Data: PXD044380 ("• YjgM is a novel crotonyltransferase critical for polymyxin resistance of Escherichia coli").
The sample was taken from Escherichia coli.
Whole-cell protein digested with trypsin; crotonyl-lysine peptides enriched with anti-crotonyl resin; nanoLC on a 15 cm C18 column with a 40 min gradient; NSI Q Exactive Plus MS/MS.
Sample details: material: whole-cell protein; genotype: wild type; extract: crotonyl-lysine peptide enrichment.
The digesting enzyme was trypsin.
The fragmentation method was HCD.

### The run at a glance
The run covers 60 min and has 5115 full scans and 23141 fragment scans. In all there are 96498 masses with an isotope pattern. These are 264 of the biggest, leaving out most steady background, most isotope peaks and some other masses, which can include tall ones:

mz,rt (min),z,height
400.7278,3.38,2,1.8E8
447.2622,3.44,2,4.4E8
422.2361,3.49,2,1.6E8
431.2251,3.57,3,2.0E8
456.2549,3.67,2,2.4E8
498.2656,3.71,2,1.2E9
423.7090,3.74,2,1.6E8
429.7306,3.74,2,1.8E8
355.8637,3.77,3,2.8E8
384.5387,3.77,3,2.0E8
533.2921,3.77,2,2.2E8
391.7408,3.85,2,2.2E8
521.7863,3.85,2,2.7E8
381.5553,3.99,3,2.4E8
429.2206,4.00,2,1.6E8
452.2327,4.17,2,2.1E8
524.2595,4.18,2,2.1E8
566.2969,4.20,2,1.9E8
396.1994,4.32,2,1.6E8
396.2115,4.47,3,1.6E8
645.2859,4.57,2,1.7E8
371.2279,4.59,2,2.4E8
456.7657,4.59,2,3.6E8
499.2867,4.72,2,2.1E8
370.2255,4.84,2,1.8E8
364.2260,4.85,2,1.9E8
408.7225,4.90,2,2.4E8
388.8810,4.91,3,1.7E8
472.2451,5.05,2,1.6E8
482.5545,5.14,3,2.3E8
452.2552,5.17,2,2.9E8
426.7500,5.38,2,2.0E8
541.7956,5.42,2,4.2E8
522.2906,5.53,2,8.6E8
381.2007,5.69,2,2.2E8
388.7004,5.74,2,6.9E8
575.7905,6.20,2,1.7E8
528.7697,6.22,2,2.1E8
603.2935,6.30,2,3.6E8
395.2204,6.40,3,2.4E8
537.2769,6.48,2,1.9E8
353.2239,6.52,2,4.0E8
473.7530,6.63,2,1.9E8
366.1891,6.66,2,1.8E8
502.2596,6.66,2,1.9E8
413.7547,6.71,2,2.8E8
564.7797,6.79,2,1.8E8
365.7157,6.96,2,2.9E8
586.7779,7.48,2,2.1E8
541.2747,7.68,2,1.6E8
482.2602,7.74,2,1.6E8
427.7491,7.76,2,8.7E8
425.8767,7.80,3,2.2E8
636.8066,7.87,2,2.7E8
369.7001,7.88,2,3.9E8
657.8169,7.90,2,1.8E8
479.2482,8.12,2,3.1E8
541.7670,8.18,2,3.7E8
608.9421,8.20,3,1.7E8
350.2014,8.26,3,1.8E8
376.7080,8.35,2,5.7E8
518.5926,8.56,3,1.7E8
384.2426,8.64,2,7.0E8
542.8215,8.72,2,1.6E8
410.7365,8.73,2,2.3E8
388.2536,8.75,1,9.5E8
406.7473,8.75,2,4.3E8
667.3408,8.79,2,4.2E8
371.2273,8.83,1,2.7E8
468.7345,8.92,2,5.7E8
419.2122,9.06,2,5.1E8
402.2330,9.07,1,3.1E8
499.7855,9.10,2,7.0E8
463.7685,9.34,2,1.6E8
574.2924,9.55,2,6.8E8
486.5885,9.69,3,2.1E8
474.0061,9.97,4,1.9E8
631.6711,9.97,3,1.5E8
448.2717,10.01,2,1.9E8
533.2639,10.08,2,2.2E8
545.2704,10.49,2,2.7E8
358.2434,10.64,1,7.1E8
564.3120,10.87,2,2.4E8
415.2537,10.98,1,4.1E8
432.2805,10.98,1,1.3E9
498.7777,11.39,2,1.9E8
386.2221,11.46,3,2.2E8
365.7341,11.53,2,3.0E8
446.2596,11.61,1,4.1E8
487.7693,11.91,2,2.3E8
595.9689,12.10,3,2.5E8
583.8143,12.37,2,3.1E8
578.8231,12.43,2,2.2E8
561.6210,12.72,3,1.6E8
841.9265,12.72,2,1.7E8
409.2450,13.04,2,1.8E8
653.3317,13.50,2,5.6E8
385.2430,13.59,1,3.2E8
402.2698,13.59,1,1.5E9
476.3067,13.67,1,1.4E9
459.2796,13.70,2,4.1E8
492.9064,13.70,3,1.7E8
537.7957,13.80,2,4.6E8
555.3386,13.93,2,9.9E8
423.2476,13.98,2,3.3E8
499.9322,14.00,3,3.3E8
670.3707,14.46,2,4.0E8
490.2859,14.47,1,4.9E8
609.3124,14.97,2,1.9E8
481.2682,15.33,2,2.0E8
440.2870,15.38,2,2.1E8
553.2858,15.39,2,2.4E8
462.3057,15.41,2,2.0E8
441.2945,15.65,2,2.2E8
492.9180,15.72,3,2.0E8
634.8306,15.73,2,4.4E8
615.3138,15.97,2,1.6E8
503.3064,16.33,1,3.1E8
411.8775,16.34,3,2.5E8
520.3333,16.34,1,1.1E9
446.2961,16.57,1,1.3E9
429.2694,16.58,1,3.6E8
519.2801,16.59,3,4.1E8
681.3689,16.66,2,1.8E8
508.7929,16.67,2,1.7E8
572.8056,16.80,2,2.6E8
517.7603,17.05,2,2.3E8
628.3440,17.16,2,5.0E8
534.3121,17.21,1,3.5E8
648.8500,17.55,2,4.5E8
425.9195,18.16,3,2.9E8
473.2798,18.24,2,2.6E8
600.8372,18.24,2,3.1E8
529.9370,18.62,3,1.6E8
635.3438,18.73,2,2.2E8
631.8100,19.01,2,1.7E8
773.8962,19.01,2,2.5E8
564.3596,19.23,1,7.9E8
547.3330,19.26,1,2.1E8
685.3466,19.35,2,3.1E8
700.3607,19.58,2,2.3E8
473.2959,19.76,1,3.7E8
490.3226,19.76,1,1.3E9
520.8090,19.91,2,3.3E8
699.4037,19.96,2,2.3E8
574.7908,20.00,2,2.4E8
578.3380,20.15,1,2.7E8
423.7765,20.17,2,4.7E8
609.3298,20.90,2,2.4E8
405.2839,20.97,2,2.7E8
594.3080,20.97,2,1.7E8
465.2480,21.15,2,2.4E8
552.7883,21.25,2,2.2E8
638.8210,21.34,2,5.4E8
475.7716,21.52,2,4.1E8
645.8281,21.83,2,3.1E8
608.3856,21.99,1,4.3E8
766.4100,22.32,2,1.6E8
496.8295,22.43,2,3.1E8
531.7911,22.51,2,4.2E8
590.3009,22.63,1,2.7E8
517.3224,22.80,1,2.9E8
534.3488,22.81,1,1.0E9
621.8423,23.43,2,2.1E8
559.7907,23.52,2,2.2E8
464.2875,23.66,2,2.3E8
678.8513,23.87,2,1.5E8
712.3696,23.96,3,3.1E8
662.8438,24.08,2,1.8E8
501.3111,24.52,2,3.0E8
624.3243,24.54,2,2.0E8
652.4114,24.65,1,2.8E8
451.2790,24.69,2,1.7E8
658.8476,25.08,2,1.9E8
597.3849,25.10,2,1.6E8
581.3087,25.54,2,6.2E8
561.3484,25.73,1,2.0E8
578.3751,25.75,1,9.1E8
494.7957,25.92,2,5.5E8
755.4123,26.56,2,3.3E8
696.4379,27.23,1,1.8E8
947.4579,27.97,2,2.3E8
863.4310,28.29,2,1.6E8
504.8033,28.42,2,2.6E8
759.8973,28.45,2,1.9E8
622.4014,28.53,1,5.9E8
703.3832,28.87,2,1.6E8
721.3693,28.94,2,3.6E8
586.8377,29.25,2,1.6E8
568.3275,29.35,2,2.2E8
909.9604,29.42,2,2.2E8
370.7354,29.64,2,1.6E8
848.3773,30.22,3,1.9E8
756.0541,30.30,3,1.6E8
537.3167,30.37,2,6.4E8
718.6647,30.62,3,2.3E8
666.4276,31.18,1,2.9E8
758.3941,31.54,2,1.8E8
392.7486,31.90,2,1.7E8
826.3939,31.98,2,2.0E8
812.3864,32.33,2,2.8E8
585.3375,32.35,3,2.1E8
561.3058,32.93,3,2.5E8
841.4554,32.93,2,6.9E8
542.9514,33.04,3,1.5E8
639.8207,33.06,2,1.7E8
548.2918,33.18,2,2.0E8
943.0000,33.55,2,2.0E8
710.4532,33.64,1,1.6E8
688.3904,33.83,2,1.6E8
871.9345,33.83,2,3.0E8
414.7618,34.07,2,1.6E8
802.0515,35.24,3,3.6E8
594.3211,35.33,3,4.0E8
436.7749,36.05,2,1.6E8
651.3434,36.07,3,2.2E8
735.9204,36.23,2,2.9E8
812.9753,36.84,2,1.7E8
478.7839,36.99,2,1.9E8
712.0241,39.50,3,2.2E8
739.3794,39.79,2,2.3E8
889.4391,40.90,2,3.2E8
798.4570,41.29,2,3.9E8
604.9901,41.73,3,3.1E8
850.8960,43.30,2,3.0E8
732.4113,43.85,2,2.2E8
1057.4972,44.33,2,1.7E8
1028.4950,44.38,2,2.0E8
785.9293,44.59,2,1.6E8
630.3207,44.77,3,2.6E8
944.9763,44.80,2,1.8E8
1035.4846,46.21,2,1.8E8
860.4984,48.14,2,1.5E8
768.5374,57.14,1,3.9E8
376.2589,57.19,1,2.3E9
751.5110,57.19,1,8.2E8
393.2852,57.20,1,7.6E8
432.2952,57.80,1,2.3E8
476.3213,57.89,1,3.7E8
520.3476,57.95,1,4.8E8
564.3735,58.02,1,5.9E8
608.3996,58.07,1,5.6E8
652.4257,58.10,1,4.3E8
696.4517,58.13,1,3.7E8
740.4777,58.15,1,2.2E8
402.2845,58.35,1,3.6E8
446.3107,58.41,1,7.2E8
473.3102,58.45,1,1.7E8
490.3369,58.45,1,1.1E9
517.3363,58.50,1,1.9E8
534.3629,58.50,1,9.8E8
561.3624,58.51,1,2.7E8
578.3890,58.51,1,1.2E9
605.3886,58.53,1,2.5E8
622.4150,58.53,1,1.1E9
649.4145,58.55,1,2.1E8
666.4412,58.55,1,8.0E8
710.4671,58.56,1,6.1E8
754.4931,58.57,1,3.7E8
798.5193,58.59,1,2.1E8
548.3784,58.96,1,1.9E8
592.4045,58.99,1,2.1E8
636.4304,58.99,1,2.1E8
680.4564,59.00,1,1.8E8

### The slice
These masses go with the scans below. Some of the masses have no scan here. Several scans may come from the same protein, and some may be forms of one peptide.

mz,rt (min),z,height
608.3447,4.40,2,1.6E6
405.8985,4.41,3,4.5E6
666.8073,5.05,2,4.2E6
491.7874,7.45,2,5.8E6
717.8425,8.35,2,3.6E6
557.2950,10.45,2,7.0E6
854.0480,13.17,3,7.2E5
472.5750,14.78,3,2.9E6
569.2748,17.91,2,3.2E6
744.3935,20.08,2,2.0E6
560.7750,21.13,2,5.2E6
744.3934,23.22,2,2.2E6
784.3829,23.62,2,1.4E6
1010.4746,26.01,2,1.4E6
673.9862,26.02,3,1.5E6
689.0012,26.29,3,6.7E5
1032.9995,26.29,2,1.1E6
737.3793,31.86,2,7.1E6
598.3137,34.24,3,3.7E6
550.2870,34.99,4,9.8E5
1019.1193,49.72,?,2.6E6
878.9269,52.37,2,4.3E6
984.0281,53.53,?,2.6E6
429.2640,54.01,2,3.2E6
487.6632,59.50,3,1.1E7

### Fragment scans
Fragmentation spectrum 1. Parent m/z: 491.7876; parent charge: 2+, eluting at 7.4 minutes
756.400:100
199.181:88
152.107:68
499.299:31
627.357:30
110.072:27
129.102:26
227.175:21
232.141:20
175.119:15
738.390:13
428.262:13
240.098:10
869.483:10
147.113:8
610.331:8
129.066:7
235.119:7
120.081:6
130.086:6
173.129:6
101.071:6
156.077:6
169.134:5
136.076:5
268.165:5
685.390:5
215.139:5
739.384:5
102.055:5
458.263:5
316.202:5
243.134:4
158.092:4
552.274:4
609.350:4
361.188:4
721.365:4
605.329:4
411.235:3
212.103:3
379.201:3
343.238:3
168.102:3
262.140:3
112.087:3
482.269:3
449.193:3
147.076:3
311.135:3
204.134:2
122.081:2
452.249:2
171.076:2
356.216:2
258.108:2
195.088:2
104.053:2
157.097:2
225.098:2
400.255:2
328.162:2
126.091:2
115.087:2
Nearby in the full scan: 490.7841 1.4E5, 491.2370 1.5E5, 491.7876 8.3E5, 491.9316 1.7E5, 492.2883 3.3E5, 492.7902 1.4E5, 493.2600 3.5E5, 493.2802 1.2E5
Fragment matches:
- y1 +R, 175.119
- y2 +G, 232.141
- y3 +K[Crotonyl], 428.262
- y4 +A, 499.299
- y5 +Q, 627.357
- y6 +E, 756.400
- y7 +I, 869.483
- b2 +LI, 227.175
- b3 +E, 356.216
- y1-NH3, 158.092
- y3-NH3, 411.235
- y4-NH3, 482.269
- y5-NH3, 610.331
- y6-H2O, 738.390
- a2, 199.181
- int IE-CO, 215.139
- int EQ-H2O, 240.098
- int IE, 243.134
- int EQ, 258.108
- int AK[Crotonyl], 268.165
- Imm-Q, 101.071
- Imm-E, 102.055
- Imm-R-NH3, 112.087
Potential peptides:
* LIEQAK[Crotonyl]GR (99%)

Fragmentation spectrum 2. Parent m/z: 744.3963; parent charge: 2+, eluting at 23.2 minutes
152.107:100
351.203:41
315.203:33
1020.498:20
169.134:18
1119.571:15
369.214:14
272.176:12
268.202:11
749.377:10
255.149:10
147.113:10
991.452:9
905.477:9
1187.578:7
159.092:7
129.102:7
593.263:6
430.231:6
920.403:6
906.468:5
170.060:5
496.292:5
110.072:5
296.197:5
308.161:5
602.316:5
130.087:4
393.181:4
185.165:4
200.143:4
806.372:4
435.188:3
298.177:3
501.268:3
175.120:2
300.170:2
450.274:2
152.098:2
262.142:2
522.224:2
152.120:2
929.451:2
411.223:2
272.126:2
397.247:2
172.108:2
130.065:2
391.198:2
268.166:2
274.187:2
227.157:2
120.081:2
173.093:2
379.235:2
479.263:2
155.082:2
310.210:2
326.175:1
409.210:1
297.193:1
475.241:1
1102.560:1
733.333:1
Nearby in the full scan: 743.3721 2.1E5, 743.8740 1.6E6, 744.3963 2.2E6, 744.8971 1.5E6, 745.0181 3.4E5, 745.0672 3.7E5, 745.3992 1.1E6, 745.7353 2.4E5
Fragment matches:
- y1 +K, 147.113
- y3 +PA, 315.203
- y4 +D, 430.231
- y5 +A, 501.268
- y6 +T, 602.316
- y7 +F, 749.377
- y9 +GV, 905.477
- y10 +D, 1020.498
- y11 +V, 1119.571
- b2 +AT, 173.093
- b3 +K[Crotonyl], 369.214
- y1-H2O, 129.102
- y1-NH3, 130.087
- y3-H2O, 297.193
- y3-NH3, 298.177
- b2-H2O, 155.082
- b3-H2O, 351.203
- b4-H2O, 450.274
- int VDG, 272.126
- int TK[Crotonyl]V-H2O, 379.235
- int TK[Crotonyl]V, 397.247
- int K[Crotonyl]VD, 411.223
- int FTAD, 435.188
- Imm-F, 120.081
Potential peptides:
* ATK[Crotonyl]VDGVFTADPAK (90%)

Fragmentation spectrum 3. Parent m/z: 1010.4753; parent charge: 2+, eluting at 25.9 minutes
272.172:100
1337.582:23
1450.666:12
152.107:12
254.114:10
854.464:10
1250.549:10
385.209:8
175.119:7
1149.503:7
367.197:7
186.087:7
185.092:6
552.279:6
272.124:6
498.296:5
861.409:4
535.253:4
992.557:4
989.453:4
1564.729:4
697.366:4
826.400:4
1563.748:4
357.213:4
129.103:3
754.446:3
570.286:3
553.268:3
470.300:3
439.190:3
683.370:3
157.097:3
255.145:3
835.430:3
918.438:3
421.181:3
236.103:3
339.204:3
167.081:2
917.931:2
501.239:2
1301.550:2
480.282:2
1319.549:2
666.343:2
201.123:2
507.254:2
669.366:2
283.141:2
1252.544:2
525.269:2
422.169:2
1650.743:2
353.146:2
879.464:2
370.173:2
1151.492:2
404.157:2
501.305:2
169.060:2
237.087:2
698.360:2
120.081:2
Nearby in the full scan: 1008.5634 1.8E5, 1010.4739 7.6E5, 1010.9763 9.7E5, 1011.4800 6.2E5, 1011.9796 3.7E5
Fragment matches:
- y1 +R, 175.119
- y2 +P, 272.172
- y4 +ND, 501.239
- y5 +K[Crotonyl], 697.366
- y6 +E, 826.400
- y8 +C[Carbamidomethyl]Y, 1149.503
- y9 +T, 1250.549
- y10 +S, 1337.582
- y11 +L, 1450.666
- y12 +L, 1563.748
- y15++ +PSS, 917.931
- b2 +AN, 186.087
- b3 +P, 283.141
- b4 +S, 370.173
- b6 +SL, 570.286
- b7 +L, 683.370
- b2-NH3, 169.060
- b4-NH3, 353.146
- b5-H2O, 439.190
- b6-H2O, 552.279
- b6-NH3, 553.268
- b7-NH3, 666.343
- a3, 255.145
- int PS-CO, 157.097
- int PS-H2O, 167.081
- int PS, 185.092
- int SL, 201.123
- int PSS-H2O, 254.114
- int PSS, 272.124
- int PSSL, 385.209
- int PSSLL, 498.296
- y15++ 13C, 918.438
Potential peptides:
* ANPSSLLSTC[Carbamidomethyl]YEK[Crotonyl]NDPR (99%)

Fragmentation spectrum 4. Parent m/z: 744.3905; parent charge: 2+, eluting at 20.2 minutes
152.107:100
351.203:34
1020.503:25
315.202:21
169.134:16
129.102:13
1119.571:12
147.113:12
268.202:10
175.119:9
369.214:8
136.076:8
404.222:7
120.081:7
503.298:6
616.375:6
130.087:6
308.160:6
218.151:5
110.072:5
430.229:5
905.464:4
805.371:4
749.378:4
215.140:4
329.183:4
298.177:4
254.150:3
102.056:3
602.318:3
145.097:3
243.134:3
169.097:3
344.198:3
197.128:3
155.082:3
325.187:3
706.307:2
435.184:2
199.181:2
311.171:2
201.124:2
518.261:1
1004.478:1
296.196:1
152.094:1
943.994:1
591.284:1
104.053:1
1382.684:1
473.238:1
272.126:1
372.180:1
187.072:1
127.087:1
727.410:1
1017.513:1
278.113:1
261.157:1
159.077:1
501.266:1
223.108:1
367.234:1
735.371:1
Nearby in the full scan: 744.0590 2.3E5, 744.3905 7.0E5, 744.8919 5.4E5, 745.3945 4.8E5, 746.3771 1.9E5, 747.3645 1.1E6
Same precursor as scan 2, but 3 min earlier. The peaks in common include scan 2's y3, y4, y5, y6, y7, y9, y10 and y11.
Fragment matches:
- y1 +K, 147.113
- y2 +A, 218.151
- y3 +P, 315.202
- y4 +D, 430.229
- y5 +A, 501.266
- y6 +T, 602.318
- y7 +F, 749.378
- y9 +GV, 905.464
- y10 +D, 1020.503
- y11 +V, 1119.571
- b3 +ATK[Crotonyl], 369.214
- y1-H2O, 129.102
- y1-NH3, 130.087
- y2-NH3, 201.124
- y3-NH3, 298.177
- b2-H2O, 155.082
- b3-H2O, 351.203
- a2, 145.097
- int VDG, 272.126
- Imm-F, 120.081
Potential peptides:
* ATK[Crotonyl]VDGVFTADPAK (99%)

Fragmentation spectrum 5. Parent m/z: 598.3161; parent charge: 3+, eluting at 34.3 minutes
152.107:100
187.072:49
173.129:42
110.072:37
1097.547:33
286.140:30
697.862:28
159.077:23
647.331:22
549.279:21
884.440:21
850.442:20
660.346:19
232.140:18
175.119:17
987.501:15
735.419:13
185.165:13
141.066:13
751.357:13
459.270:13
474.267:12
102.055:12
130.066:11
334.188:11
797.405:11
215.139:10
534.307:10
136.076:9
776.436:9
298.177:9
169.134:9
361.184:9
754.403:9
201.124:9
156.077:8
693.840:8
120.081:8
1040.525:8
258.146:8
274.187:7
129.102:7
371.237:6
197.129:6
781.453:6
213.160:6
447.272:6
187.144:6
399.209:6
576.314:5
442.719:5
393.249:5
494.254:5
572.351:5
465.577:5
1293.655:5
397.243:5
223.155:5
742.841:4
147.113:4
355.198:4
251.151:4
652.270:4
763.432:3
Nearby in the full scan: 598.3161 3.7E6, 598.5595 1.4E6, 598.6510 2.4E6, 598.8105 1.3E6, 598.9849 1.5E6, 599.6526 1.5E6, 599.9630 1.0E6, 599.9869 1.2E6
Fragment matches:
- y1 +R, 175.119
- y2 +G, 232.140
- y3 +E, 361.184
- y4 +L, 474.267
- y5 +W, 660.346
- y6 +H, 797.405
- y6++, 399.209
- y7 +S, 884.440
- y7++, 442.719
- y9 +GV, 1040.525
- y10 +G, 1097.547
- y10++, 549.279
- y11++ +K[Crotonyl], 647.331
- y12++ +T, 697.862
- y13++ +I, 754.403
- b2 +GE, 187.072
- b3 +V, 286.140
- a2, 159.077
- a3, 258.146
- int VI-CO, 185.165
- int IT-CO, 187.144
- int IT-H2O, 197.129
- int VI, 213.160
- int IT, 215.139
- int TK[Crotonyl], 298.177
- int TK[Crotonyl]G, 355.198
- Imm-E, 102.055
- Imm-H, 110.072
Potential peptides:
* GEVITK[Crotonyl]GGVSHWLEGR (99%)

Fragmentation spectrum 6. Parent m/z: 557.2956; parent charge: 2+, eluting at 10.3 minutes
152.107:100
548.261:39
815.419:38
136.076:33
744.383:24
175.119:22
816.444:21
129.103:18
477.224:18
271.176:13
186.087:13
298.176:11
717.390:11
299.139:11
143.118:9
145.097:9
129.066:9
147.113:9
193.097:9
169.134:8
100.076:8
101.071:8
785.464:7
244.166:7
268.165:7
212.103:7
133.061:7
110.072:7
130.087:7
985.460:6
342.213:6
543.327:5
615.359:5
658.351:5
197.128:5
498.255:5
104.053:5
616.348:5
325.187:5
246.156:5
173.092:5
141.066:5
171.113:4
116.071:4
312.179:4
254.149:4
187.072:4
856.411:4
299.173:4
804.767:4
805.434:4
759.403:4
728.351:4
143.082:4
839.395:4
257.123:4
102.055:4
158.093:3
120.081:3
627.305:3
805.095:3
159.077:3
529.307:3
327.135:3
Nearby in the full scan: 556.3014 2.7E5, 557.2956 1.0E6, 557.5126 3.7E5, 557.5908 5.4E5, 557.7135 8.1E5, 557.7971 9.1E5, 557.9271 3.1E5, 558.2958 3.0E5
Fragment matches:
- y1 +R, 175.119
- y4 +GMN, 477.224
- y5 +A, 548.261
- y6 +K[Crotonyl], 744.383
- y7 +A, 815.419
- b2 +GA, 129.066
- b3 +G, 186.087
- b4 +L, 299.173
- a2, 101.071
- a3, 158.093
- a4, 271.176
- int K[Crotonyl]AG, 325.187
- Imm-M, 104.053
Potential peptides:
* GAGLAK[Crotonyl]AGMNR (99%)

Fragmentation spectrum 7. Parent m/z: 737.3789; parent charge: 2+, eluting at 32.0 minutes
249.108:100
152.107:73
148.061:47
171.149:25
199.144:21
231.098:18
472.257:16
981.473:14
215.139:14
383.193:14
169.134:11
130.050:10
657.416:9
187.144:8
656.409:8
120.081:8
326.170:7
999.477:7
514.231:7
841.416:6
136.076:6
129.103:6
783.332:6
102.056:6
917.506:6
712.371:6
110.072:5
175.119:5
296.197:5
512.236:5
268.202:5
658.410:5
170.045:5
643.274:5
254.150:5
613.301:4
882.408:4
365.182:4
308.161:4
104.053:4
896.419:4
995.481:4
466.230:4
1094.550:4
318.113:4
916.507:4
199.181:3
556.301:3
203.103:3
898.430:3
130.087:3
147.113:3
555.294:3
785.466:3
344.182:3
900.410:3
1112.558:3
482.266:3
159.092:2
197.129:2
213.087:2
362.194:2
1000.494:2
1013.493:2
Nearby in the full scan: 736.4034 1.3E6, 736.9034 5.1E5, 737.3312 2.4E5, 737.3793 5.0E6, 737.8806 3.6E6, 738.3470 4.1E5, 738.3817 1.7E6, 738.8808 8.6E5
Fragment matches:
- y1 +E, 148.061
- y2 +T, 249.108
- y3 +I, 362.194
- b2 +VV, 199.144
- b6, 712.371
- b7 +E, 841.416
- b8 +G, 898.430
- b9 +T, 999.477
- b10 +L, 1112.558
- y1-H2O, 130.050
- y2-H2O, 231.098
- y3-H2O, 344.182
- b9-H2O, 981.473
- b10-H2O, 1094.550
- a2, 171.149
- int TL-CO, 187.144
- int TL-H2O, 197.129
- int TL, 215.139
- int EK[Crotonyl]-H2O, 308.161
- int MGE, 318.113
- int EK[Crotonyl], 326.170
- int GEK[Crotonyl]-H2O, 365.182
- int GEK[Crotonyl], 383.193
- int GEK[Crotonyl]E, 512.236
- int MGEK[Crotonyl], 514.231
- Imm-E, 102.056
- Imm-M, 104.053
Potential peptides:
* VVMGEK[Crotonyl]EGTLITE (99%)

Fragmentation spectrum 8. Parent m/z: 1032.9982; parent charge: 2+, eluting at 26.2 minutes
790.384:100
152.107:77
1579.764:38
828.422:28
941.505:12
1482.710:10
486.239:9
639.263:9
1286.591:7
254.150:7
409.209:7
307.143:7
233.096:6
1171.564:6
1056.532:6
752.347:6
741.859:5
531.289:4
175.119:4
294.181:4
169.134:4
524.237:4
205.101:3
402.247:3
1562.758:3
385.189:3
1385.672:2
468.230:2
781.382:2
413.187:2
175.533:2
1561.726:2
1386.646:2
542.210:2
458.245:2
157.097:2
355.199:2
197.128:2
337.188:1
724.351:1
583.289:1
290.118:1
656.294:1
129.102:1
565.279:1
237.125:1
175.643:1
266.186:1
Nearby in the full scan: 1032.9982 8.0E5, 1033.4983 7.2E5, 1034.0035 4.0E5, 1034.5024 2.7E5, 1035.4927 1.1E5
Fragment matches:
- y1 +R, 175.119
- y3 +QV, 402.247
- y4 +E, 531.289
- y7 +PAE, 828.422
- y8 +I, 941.505
- y9 +D, 1056.532
- y10 +D, 1171.564
- y11 +D, 1286.591
- y13 +PV, 1482.710
- y13++, 741.859
- y14 +P, 1579.764
- y14++, 790.384
- b2 +TM, 233.096
- b3 +G, 290.118
- b4 +K[Crotonyl], 486.239
- b5 +P, 583.289
- y14-H2O++, 781.382
- b4-H2O, 468.230
- b5-H2O, 565.279
- a2, 205.101
- a4, 458.245
- int PV-CO, 169.134
- int PV, 197.128
- int GK[Crotonyl], 254.150
- int K[Crotonyl]P-CO, 266.186
- int K[Crotonyl]P, 294.181
- int MGK[Crotonyl], 385.189
- int PPVD, 409.209
- int PPVDD, 524.237
- int PVDDD, 542.210
- int PPVDDD, 639.263
Potential peptides:
* TMGK[Crotonyl]PPVDDDIPAEEQVR (99%)

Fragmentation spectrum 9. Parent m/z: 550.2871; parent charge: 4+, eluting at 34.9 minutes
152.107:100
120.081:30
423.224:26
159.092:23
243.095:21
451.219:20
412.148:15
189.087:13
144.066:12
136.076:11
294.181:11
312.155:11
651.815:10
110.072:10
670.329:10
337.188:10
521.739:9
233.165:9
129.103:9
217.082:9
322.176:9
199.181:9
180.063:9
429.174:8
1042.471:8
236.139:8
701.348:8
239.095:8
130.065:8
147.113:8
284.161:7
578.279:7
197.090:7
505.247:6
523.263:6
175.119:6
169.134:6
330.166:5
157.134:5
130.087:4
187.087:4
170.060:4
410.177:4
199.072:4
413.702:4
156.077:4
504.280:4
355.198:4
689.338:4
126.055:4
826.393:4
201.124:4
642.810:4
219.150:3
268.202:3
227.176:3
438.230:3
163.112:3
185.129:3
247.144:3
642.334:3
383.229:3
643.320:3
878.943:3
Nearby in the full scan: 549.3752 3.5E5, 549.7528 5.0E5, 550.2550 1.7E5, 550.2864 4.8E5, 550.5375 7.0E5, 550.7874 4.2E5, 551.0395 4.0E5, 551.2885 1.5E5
Fragment matches:
- y1 +K, 147.113
- y2 +F, 294.181
- y4 +GS, 438.230
- y6 +NH, 689.338
- y7 +H, 826.393
- y7++, 413.702
- y9 +TD, 1042.471
- y9++, 521.739
- y10++ +I, 578.279
- y11++ +F, 651.815
- y12++ +V, 701.348
- b2 +DT, 217.082
- b3 +L, 330.166
- y1-H2O, 129.103
- y1-NH3, 130.087
- y11-H2O++, 642.810
- b2-H2O, 199.072
- b3-H2O, 312.155
- a2, 189.087
- int ASK[Crotonyl]-H2O, 337.188
- int ASK[Crotonyl], 355.198
- int SK[Crotonyl]V, 383.229
- Imm-H, 110.072
- Imm-F, 120.081
Potential peptides:
* DTLIASK[Crotonyl]VFITDHNHGSFK (99%)

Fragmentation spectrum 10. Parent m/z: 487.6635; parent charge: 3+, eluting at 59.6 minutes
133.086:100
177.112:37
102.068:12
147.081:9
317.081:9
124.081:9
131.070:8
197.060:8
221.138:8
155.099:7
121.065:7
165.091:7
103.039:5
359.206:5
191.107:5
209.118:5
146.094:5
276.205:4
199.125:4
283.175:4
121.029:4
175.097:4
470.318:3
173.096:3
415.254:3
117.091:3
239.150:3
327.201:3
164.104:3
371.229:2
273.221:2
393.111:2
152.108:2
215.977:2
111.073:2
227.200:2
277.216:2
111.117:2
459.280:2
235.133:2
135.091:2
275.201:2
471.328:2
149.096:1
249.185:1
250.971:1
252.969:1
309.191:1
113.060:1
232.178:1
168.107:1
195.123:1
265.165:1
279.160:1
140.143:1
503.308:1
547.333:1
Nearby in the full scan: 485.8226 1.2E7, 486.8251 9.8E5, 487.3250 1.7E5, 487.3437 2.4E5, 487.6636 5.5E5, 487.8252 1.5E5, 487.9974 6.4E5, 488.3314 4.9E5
Fragment matches: nothing assigned
Potential peptides: unknown

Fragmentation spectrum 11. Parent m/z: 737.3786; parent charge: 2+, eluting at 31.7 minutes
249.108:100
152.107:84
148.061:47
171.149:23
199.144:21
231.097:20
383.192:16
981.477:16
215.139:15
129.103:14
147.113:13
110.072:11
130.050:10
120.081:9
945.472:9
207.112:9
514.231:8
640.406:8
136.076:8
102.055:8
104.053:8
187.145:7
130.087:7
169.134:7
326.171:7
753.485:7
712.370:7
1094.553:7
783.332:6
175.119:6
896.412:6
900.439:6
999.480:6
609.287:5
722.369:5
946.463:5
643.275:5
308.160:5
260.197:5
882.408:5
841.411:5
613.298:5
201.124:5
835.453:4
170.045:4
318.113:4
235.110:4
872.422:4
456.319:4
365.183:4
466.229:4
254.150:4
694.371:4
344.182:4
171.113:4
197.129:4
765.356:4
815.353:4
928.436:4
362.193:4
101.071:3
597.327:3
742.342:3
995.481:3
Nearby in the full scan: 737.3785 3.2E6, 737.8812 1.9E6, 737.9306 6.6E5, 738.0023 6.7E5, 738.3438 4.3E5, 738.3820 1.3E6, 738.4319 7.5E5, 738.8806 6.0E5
The same precursor as scan 7 and at about the same time. Shared peaks include scan 7's b2, b6, b7, b9, y1, y2 and y3.
Fragment matches:
- y1 +E, 148.061
- y2 +T, 249.108
- y3 +I, 362.193
- b2 +VV, 199.144
- b6, 712.370
- b7 +E, 841.411
- b9 +GT, 999.480
- y1-H2O, 130.050
- y2-H2O, 231.097
- y3-H2O, 344.182
- b9-H2O, 981.477
- b10-H2O, 1094.553
- a2, 171.149
- int TL-CO, 187.145
- int TL-H2O, 197.129
- int TL, 215.139
- int EK[Crotonyl]-H2O, 308.160
- int MGE, 318.113
- int EK[Crotonyl], 326.171
- int GEK[Crotonyl]-H2O, 365.183
- int GEK[Crotonyl], 383.192
- int MGEK[Crotonyl], 514.231
- Imm-E, 102.055
- Imm-M, 104.053
Potential peptides:
* VVMGEK[Crotonyl]EGTLITE (99%)

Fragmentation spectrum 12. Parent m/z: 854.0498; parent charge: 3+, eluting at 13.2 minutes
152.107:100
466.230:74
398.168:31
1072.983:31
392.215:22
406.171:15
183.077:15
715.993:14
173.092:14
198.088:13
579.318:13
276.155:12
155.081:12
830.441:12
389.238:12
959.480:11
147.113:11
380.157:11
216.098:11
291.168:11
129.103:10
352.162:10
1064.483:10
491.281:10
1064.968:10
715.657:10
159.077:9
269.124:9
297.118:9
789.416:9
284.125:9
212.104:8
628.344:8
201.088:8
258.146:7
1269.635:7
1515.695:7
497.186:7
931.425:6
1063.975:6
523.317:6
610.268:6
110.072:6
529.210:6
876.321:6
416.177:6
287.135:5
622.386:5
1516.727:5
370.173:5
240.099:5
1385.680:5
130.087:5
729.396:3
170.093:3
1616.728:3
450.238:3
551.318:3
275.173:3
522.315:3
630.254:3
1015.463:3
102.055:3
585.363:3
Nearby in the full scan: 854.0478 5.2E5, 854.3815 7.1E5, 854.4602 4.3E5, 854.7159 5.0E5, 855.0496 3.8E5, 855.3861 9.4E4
Fragment matches:
- y1 +K, 147.113
- y3 +GS, 291.168
- y4 +T, 392.215
- y5 +V, 491.281
- y6 +H, 628.344
- y7 +T, 729.396
- y8 +T, 830.441
- y9 +E, 959.480
- y11 +NK[Crotonyl], 1269.635
- y13 +MD, 1515.695
- y14 +T, 1616.728
- y16++ +NM, 931.425
- y19++ +PGE, 1072.983
- b2 +EA, 201.088
- b5 +GGT, 416.177
- y1-H2O, 129.103
- y1-NH3, 130.087
- y18-H2O++, 1015.463
- y19-H2O++, 1063.975
- y19-NH3++, 1064.483
- b2-H2O, 183.077
- b3-H2O, 240.099
- b4-H2O, 297.118
- b5-H2O, 398.168
- a1, 102.055
- a2, 173.092
- int GGT-H2O, 198.088
- int GGT, 216.098
- int VTG, 258.146
- int PGE, 284.125
- int AGGT, 287.135
- int PGENM, 529.210
- int PGENMT, 630.254
- Imm-H, 110.072
Potential peptides:
* EAGGTPGENMTMDNK[Crotonyl]ETTHVTGSK (99%)

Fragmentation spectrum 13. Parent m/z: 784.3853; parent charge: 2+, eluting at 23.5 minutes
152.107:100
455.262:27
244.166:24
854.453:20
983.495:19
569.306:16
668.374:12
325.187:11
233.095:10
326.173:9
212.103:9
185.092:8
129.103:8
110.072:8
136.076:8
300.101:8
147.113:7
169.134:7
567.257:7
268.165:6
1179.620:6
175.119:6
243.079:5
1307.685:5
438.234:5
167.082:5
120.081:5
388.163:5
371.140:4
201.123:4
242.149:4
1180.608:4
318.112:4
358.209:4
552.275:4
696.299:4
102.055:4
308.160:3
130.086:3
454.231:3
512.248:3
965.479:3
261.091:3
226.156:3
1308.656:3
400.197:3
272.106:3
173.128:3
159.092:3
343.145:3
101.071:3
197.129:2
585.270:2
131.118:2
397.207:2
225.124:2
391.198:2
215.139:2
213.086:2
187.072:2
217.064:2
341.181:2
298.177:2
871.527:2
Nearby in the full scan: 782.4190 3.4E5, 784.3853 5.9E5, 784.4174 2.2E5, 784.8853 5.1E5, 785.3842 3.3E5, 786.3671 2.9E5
Fragment matches:
- y1 +K, 147.113
- y2 +P, 244.166
- y3 +N, 358.209
- y4 +P, 455.262
- y5 +N, 569.306
- y6 +V, 668.374
- y7 +W, 854.453
- y8 +E, 983.495
- y9 +K[Crotonyl], 1179.620
- y11 +GA, 1307.685
- b2 +EM, 261.091
- b3 +G, 318.112
- b5 +AK[Crotonyl], 585.270
- y1-H2O, 129.103
- y1-NH3, 130.086
- y2-H2O, 226.156
- y3-NH3, 341.181
- y4-NH3, 438.234
- y5-NH3, 552.275
- y8-H2O, 965.479
- b2-H2O, 243.079
- b3-H2O, 300.101
- b4-H2O, 371.140
- b5-H2O, 567.257
- b6-H2O, 696.299
- a1, 102.055
- a2, 233.095
- int NP, 212.103
- int AK[Crotonyl], 268.165
- int K[Crotonyl]E-CO, 298.177
- int K[Crotonyl]E-H2O, 308.160
- int GAK[Crotonyl], 325.187
- int K[Crotonyl]E, 326.173
- int AK[Crotonyl]E, 397.207
- int WVN, 400.197
- int GAK[Crotonyl]E, 454.231
- int K[Crotonyl]EW, 512.248
- Imm-W, 159.092
Potential peptides:
* EMGAK[Crotonyl]EWVNPNPK (99%)

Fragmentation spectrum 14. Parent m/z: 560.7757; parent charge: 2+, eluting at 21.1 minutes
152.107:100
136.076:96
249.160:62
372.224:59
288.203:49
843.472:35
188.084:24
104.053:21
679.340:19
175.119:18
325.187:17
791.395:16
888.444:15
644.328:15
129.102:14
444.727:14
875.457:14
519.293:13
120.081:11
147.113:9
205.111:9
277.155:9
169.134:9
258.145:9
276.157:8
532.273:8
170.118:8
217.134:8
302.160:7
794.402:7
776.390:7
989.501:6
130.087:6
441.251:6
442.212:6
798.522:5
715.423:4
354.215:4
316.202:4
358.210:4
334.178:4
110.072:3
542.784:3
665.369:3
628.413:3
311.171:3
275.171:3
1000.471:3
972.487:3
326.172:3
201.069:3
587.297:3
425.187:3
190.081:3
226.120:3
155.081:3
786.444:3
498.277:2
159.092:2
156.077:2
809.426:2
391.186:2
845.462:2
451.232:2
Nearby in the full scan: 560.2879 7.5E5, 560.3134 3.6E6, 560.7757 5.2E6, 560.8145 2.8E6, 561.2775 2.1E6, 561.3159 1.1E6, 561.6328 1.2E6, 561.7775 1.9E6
Fragment matches:
- y1 +R, 175.119
- y2 +I, 288.203
- y4 +ED, 532.273
- y5 +F, 679.340
- y6 +K[Crotonyl], 875.457
- y7 +N, 989.501
- b3 +MNK[Crotonyl], 442.212
- y7-NH3, 972.487
- b3-NH3, 425.187
- Imm-M, 104.053
- Imm-F, 120.081
Potential peptides:
* MNK[Crotonyl]FEDIR (99%)

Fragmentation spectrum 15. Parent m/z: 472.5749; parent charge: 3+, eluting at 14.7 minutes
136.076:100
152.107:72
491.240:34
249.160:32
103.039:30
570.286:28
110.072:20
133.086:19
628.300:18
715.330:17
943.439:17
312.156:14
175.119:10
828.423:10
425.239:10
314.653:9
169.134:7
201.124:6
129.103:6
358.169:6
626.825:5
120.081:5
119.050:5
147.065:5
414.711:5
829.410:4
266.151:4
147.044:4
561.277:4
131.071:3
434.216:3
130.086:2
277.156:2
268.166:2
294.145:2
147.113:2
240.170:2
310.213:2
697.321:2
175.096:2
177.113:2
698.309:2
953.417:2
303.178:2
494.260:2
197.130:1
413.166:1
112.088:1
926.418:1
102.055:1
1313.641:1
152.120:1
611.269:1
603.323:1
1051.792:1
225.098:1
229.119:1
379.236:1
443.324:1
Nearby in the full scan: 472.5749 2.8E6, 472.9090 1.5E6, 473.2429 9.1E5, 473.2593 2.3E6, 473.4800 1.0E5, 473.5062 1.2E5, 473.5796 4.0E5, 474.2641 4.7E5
Fragment matches:
- y1 +R, 175.119
- y2 +Q, 303.178
- y3 +M, 434.216
- y4 +G, 491.240
- y5 +H, 628.300
- y5++, 314.653
- y6 +S, 715.330
- y6++, 358.169
- y7 +L, 828.423
- y7++, 414.711
- y8 +D, 943.439
- y9++ +K[Crotonyl], 570.286
- y10++ +I, 626.825
- b2 +YI, 277.156
- y5-NH3, 611.269
- y6-H2O, 697.321
- y6-NH3, 698.309
- y8-NH3, 926.418
- y9-H2O++, 561.277
- a2, 249.160
- int LS, 201.124
- int SH, 225.098
- int DL, 229.119
- int IK[Crotonyl], 310.213
- int K[Crotonyl]D, 312.156
- int IK[Crotonyl]D, 425.239
- Imm-H, 110.072
- Imm-R-NH3, 112.088
- Imm-Y, 136.076
Potential peptides:
* YIK[Crotonyl]DLSHGMQR (99%)

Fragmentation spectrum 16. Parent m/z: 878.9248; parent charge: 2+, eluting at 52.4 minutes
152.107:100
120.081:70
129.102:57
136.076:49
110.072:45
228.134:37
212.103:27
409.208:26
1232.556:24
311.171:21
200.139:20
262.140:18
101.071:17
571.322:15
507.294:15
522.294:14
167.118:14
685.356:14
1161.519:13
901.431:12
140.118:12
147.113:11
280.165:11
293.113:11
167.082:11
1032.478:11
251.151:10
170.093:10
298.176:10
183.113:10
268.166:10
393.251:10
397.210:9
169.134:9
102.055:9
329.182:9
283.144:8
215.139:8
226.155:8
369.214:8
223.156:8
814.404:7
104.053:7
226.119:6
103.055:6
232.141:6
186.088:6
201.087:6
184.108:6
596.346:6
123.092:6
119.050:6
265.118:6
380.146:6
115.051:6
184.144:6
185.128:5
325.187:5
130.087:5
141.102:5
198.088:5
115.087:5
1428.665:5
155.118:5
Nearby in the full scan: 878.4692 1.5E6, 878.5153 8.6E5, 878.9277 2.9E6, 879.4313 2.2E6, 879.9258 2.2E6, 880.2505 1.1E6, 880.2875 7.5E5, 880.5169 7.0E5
Fragment matches: nothing assigned
Potential peptides: unidentified

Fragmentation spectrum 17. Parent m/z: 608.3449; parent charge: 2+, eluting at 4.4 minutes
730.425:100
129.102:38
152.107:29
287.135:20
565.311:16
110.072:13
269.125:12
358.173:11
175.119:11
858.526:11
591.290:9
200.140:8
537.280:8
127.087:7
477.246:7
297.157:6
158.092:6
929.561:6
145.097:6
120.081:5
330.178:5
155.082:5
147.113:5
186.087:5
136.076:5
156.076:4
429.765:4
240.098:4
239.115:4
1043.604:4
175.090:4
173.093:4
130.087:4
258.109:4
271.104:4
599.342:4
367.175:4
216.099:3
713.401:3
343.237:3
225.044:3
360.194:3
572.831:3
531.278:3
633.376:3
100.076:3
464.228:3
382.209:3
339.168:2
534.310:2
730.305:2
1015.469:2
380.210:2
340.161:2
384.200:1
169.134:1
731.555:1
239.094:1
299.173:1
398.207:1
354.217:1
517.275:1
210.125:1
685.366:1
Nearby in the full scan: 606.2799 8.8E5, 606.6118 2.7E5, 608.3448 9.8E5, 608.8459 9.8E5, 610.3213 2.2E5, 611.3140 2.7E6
Fragment matches:
- y1 +R, 175.119
- y3 +YK[Crotonyl], 534.310
- y4 +V, 633.376
- y5 +P, 730.425
- y6 +K, 858.526
- y6++, 429.765
- y7 +A, 929.561
- y8 +N, 1043.604
- y9++ +T, 572.831
- b2 +AT, 173.093
- b3 +N, 287.135
- b4 +A, 358.173
- y1-NH3, 158.092
- y2-NH3, 354.217
- y3-NH3, 517.275
- y5-NH3, 713.401
- b2-H2O, 155.082
- b3-H2O, 269.125
- b4-H2O, 340.161
- b6-H2O, 565.311
- a2, 145.097
- a4, 330.178
- p-H2O++, 599.342
- int NA, 186.087
- int AK, 200.140
- int TN, 216.099
- int YK[Crotonyl], 360.194
- Imm-Y, 136.076
Potential peptides:
* ATNAKPVYK[Crotonyl]R (99%)

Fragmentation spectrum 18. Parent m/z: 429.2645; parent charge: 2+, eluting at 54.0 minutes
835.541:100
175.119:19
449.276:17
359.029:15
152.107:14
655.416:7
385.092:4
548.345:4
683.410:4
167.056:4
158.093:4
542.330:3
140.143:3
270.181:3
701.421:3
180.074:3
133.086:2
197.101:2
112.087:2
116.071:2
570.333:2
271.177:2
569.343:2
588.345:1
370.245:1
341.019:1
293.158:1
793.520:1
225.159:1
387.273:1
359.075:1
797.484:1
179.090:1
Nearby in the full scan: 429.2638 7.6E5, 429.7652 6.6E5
Fragment matches:
- y1 +R, 175.119
- y3 +VL, 387.273
- b6, 570.333
- b7 +L, 683.410
- y1-NH3, 158.093
- y2-NH3, 271.177
- y3-NH3, 370.245
- a6, 542.330
- a7, 655.416
- Imm-R-NH3, 112.087
Potential peptides:
* GGEKVVLR (55%)

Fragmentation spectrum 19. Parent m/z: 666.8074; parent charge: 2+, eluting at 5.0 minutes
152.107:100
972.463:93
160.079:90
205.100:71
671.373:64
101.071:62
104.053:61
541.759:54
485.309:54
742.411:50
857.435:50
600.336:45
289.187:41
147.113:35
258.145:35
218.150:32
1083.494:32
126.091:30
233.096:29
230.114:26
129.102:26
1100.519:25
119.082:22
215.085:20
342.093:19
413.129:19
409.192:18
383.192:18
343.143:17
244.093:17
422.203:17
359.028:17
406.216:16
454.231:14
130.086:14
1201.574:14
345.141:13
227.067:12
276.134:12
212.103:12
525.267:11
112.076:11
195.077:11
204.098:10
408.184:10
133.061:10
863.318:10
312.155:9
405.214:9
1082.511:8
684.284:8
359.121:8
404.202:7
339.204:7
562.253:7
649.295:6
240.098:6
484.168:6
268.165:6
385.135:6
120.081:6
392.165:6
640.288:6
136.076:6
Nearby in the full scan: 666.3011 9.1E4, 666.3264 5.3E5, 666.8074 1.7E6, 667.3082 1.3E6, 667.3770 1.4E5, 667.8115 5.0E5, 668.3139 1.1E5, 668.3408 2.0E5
Fragment matches:
- y1 +K, 147.113
- y2 +A, 218.150
- y3 +A, 289.187
- y4 +K[Crotonyl], 485.309
- y5 +D, 600.336
- y6 +A, 671.373
- y7 +A, 742.411
- y8 +D, 857.435
- y9 +D, 972.463
- y10 +Q, 1100.519
- y11 +T, 1201.574
- b2 +MT, 233.096
- y1-H2O, 129.102
- y1-NH3, 130.086
- y10-H2O, 1082.511
- y10-NH3, 1083.494
- y10-H2O++, 541.759
- b2-H2O, 215.085
- b3-H2O, 343.143
- a2, 205.100
- int TQ-H2O, 212.103
- int TQ, 230.114
- int QD, 244.093
- int K[Crotonyl]A, 268.165
- int DK[Crotonyl], 312.155
- int K[Crotonyl]AA, 339.204
- int TQD, 345.141
- int QDD, 359.121
- int ADK[Crotonyl], 383.192
- int AADK[Crotonyl], 454.231
- Imm-Q, 101.071
- Imm-M, 104.053
Potential peptides:
* MTQDDAADK[Crotonyl]AAK (99%)

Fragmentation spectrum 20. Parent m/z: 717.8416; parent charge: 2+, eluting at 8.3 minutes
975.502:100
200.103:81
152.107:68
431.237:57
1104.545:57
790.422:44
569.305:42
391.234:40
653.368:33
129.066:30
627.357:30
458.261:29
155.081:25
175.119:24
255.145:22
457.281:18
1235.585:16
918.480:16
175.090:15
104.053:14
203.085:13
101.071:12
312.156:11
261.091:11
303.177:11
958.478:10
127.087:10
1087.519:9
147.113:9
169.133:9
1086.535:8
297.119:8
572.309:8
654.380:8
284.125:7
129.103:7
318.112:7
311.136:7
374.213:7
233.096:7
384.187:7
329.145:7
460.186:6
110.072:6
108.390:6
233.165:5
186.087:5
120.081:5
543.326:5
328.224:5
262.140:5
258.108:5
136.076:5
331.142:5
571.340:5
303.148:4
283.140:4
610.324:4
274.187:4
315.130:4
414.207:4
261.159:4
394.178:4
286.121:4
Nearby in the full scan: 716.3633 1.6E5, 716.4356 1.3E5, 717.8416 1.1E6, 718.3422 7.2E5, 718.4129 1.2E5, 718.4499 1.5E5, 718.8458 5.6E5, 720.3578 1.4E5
Fragment matches:
- y1 +R, 175.119
- y2 +Q, 303.177
- y3 +A, 374.213
- y4 +G, 431.237
- y5 +K[Crotonyl], 627.357
- y6 +Y, 790.422
- y7 +Q, 918.480
- y8 +G, 975.502
- y9 +E, 1104.545
- y10 +M, 1235.585
- b2 +GA, 129.066
- b3 +A, 200.103
- b4 +M, 331.142
- b5 +E, 460.186
- y4-NH3, 414.207
- y8-NH3, 958.478
- y9-H2O, 1086.535
- y9-NH3, 1087.519
- a2, 101.071
- a4, 303.148
- int AM-CO, 175.090
- int GQ, 186.087
- int AM, 203.085
- int ME-CO, 233.096
- int ME, 261.091
- int EGQ-H2O, 297.119
- int EGQ, 315.130
- int MEG, 318.112
- Imm-M, 104.053
- Imm-Y, 136.076
Potential peptides:
* GAAMEGQYK[Crotonyl]GAQR (99%)

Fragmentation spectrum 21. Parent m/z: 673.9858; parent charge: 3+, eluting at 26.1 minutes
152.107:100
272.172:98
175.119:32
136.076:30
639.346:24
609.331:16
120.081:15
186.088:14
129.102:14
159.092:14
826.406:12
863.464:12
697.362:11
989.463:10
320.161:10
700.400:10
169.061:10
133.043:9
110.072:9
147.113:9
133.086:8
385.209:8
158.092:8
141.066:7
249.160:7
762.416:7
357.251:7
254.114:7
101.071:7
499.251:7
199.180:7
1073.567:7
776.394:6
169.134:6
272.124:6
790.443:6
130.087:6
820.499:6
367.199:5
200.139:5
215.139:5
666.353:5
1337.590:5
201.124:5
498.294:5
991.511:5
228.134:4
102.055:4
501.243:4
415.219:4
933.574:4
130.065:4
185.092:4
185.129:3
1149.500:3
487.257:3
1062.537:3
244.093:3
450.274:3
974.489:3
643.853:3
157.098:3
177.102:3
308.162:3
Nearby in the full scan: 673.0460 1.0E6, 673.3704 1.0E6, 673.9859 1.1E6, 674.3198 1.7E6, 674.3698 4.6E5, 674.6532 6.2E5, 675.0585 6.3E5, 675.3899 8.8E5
The same neutral mass as scan 3, in a different charge state and at about the same time. The peaks in common include that scan's b2, y1, y2, y4, y5, y6, y8 and y10.
Fragment matches:
- y1 +R, 175.119
- y2 +P, 272.172
- y4 +ND, 501.243
- y5 +K[Crotonyl], 697.362
- y6 +E, 826.406
- y7 +Y, 989.463
- y8 +C[Carbamidomethyl], 1149.500
- y10 +ST, 1337.590
- b2 +AN, 186.088
- b2-NH3, 169.061
- b7-NH3, 666.353
- a2, 158.092
- int PSS-H2O, 254.114
- int PSS, 272.124
- int PSSL, 385.209
- int PSSLL, 498.294
- Imm-E, 102.055
- Imm-C(cam), 133.043
- Imm-Y, 136.076
Potential peptides:
* ANPSSLLSTC[Carbamidomethyl]YEK[Crotonyl]NDPR (99%)

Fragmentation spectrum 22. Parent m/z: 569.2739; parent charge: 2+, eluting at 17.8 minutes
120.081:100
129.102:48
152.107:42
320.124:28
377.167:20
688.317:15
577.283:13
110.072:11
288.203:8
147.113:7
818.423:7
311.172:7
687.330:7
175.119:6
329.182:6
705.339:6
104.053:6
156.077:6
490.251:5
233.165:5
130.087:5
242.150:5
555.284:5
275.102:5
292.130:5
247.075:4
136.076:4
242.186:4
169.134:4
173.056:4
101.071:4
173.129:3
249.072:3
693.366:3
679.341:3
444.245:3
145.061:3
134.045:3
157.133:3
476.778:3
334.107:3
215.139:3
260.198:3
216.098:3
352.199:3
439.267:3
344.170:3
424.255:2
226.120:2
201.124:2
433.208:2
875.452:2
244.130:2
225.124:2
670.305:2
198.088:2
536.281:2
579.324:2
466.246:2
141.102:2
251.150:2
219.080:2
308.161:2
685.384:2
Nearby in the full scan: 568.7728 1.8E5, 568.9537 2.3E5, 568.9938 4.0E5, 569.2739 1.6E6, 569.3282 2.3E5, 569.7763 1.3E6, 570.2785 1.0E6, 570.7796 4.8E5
Fragment matches: nothing assigned
Potential peptides: unknown

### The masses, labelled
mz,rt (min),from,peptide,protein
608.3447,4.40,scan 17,ATNAKPVYK[Crotonyl]R,pyrH
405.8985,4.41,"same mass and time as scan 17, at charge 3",ATNAKPVYK[Crotonyl]R,pyrH
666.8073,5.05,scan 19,MTQDDAADK[Crotonyl]AAK,dtpA
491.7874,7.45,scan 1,LIEQAK[Crotonyl]GR,yffS
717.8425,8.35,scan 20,GAAMEGQYK[Crotonyl]GAQR,yffS
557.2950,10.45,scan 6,GAGLAK[Crotonyl]AGMNR,pyrH
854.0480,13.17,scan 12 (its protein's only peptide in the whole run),EAGGTPGENMTMDNK[Crotonyl]ETTHVTGSK,ydjY (rests on one peptide)
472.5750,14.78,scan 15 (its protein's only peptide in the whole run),YIK[Crotonyl]DLSHGMQR,msrB (rests on one peptide)
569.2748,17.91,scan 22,unknown,-
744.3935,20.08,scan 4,ATK[Crotonyl]VDGVFTADPAK,pyrH
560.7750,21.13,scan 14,MNK[Crotonyl]FEDIR,gph
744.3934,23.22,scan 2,ATK[Crotonyl]VDGVFTADPAK,pyrH
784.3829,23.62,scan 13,EMGAK[Crotonyl]EWVNPNPK,yffS
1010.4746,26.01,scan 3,ANPSSLLSTC[Carbamidomethyl]YEK[Crotonyl]NDPR,dtpA
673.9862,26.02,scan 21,ANPSSLLSTC[Carbamidomethyl]YEK[Crotonyl]NDPR,dtpA
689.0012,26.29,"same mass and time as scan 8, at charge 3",TMGK[Crotonyl]PPVDDDIPAEEQVR,gph
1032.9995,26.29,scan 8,TMGK[Crotonyl]PPVDDDIPAEEQVR,gph
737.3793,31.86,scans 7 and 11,VVMGEK[Crotonyl]EGTLITE,pyrH
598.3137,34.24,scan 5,GEVITK[Crotonyl]GGVSHWLEGR,yffS
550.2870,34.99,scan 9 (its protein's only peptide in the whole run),DTLIASK[Crotonyl]VFITDHNHGSFK,wbbJ (rests on one peptide)
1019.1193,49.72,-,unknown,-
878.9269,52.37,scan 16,unknown,-
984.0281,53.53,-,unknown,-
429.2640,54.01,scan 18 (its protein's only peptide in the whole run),GGEKVVLR (uncertain),"hofB, if the peptide is right (rests on one peptide)"
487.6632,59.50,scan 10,unknown,-

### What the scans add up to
- Scans 1, 5, 13 and 20: 4 peptides of Uncharacterized protein YffS (yffS, P76550). These scans cover residues 13-25, 46-61, 158-170 and 219-226 of its 269 residues.
- Scans 2, 4, 6, 7, 11 and 17: 4 peptides of Uridylate kinase (pyrH, P0A7F1). These scans cover residues 2-11, 63-73, 164-177 and 229-241 of its 241 residues.
- Scans 3, 19 and 21: 2 peptides of Dipeptide and tripeptide permease A (dtpA, Q8X651). These scans cover residues 131-147 and 485-496 of its 500 residues.
- Scans 8 and 14: 2 peptides of Phosphoglycolate phosphatase (gph, P32662). These scans cover residues 1-8 and 75-92 of its 252 residues.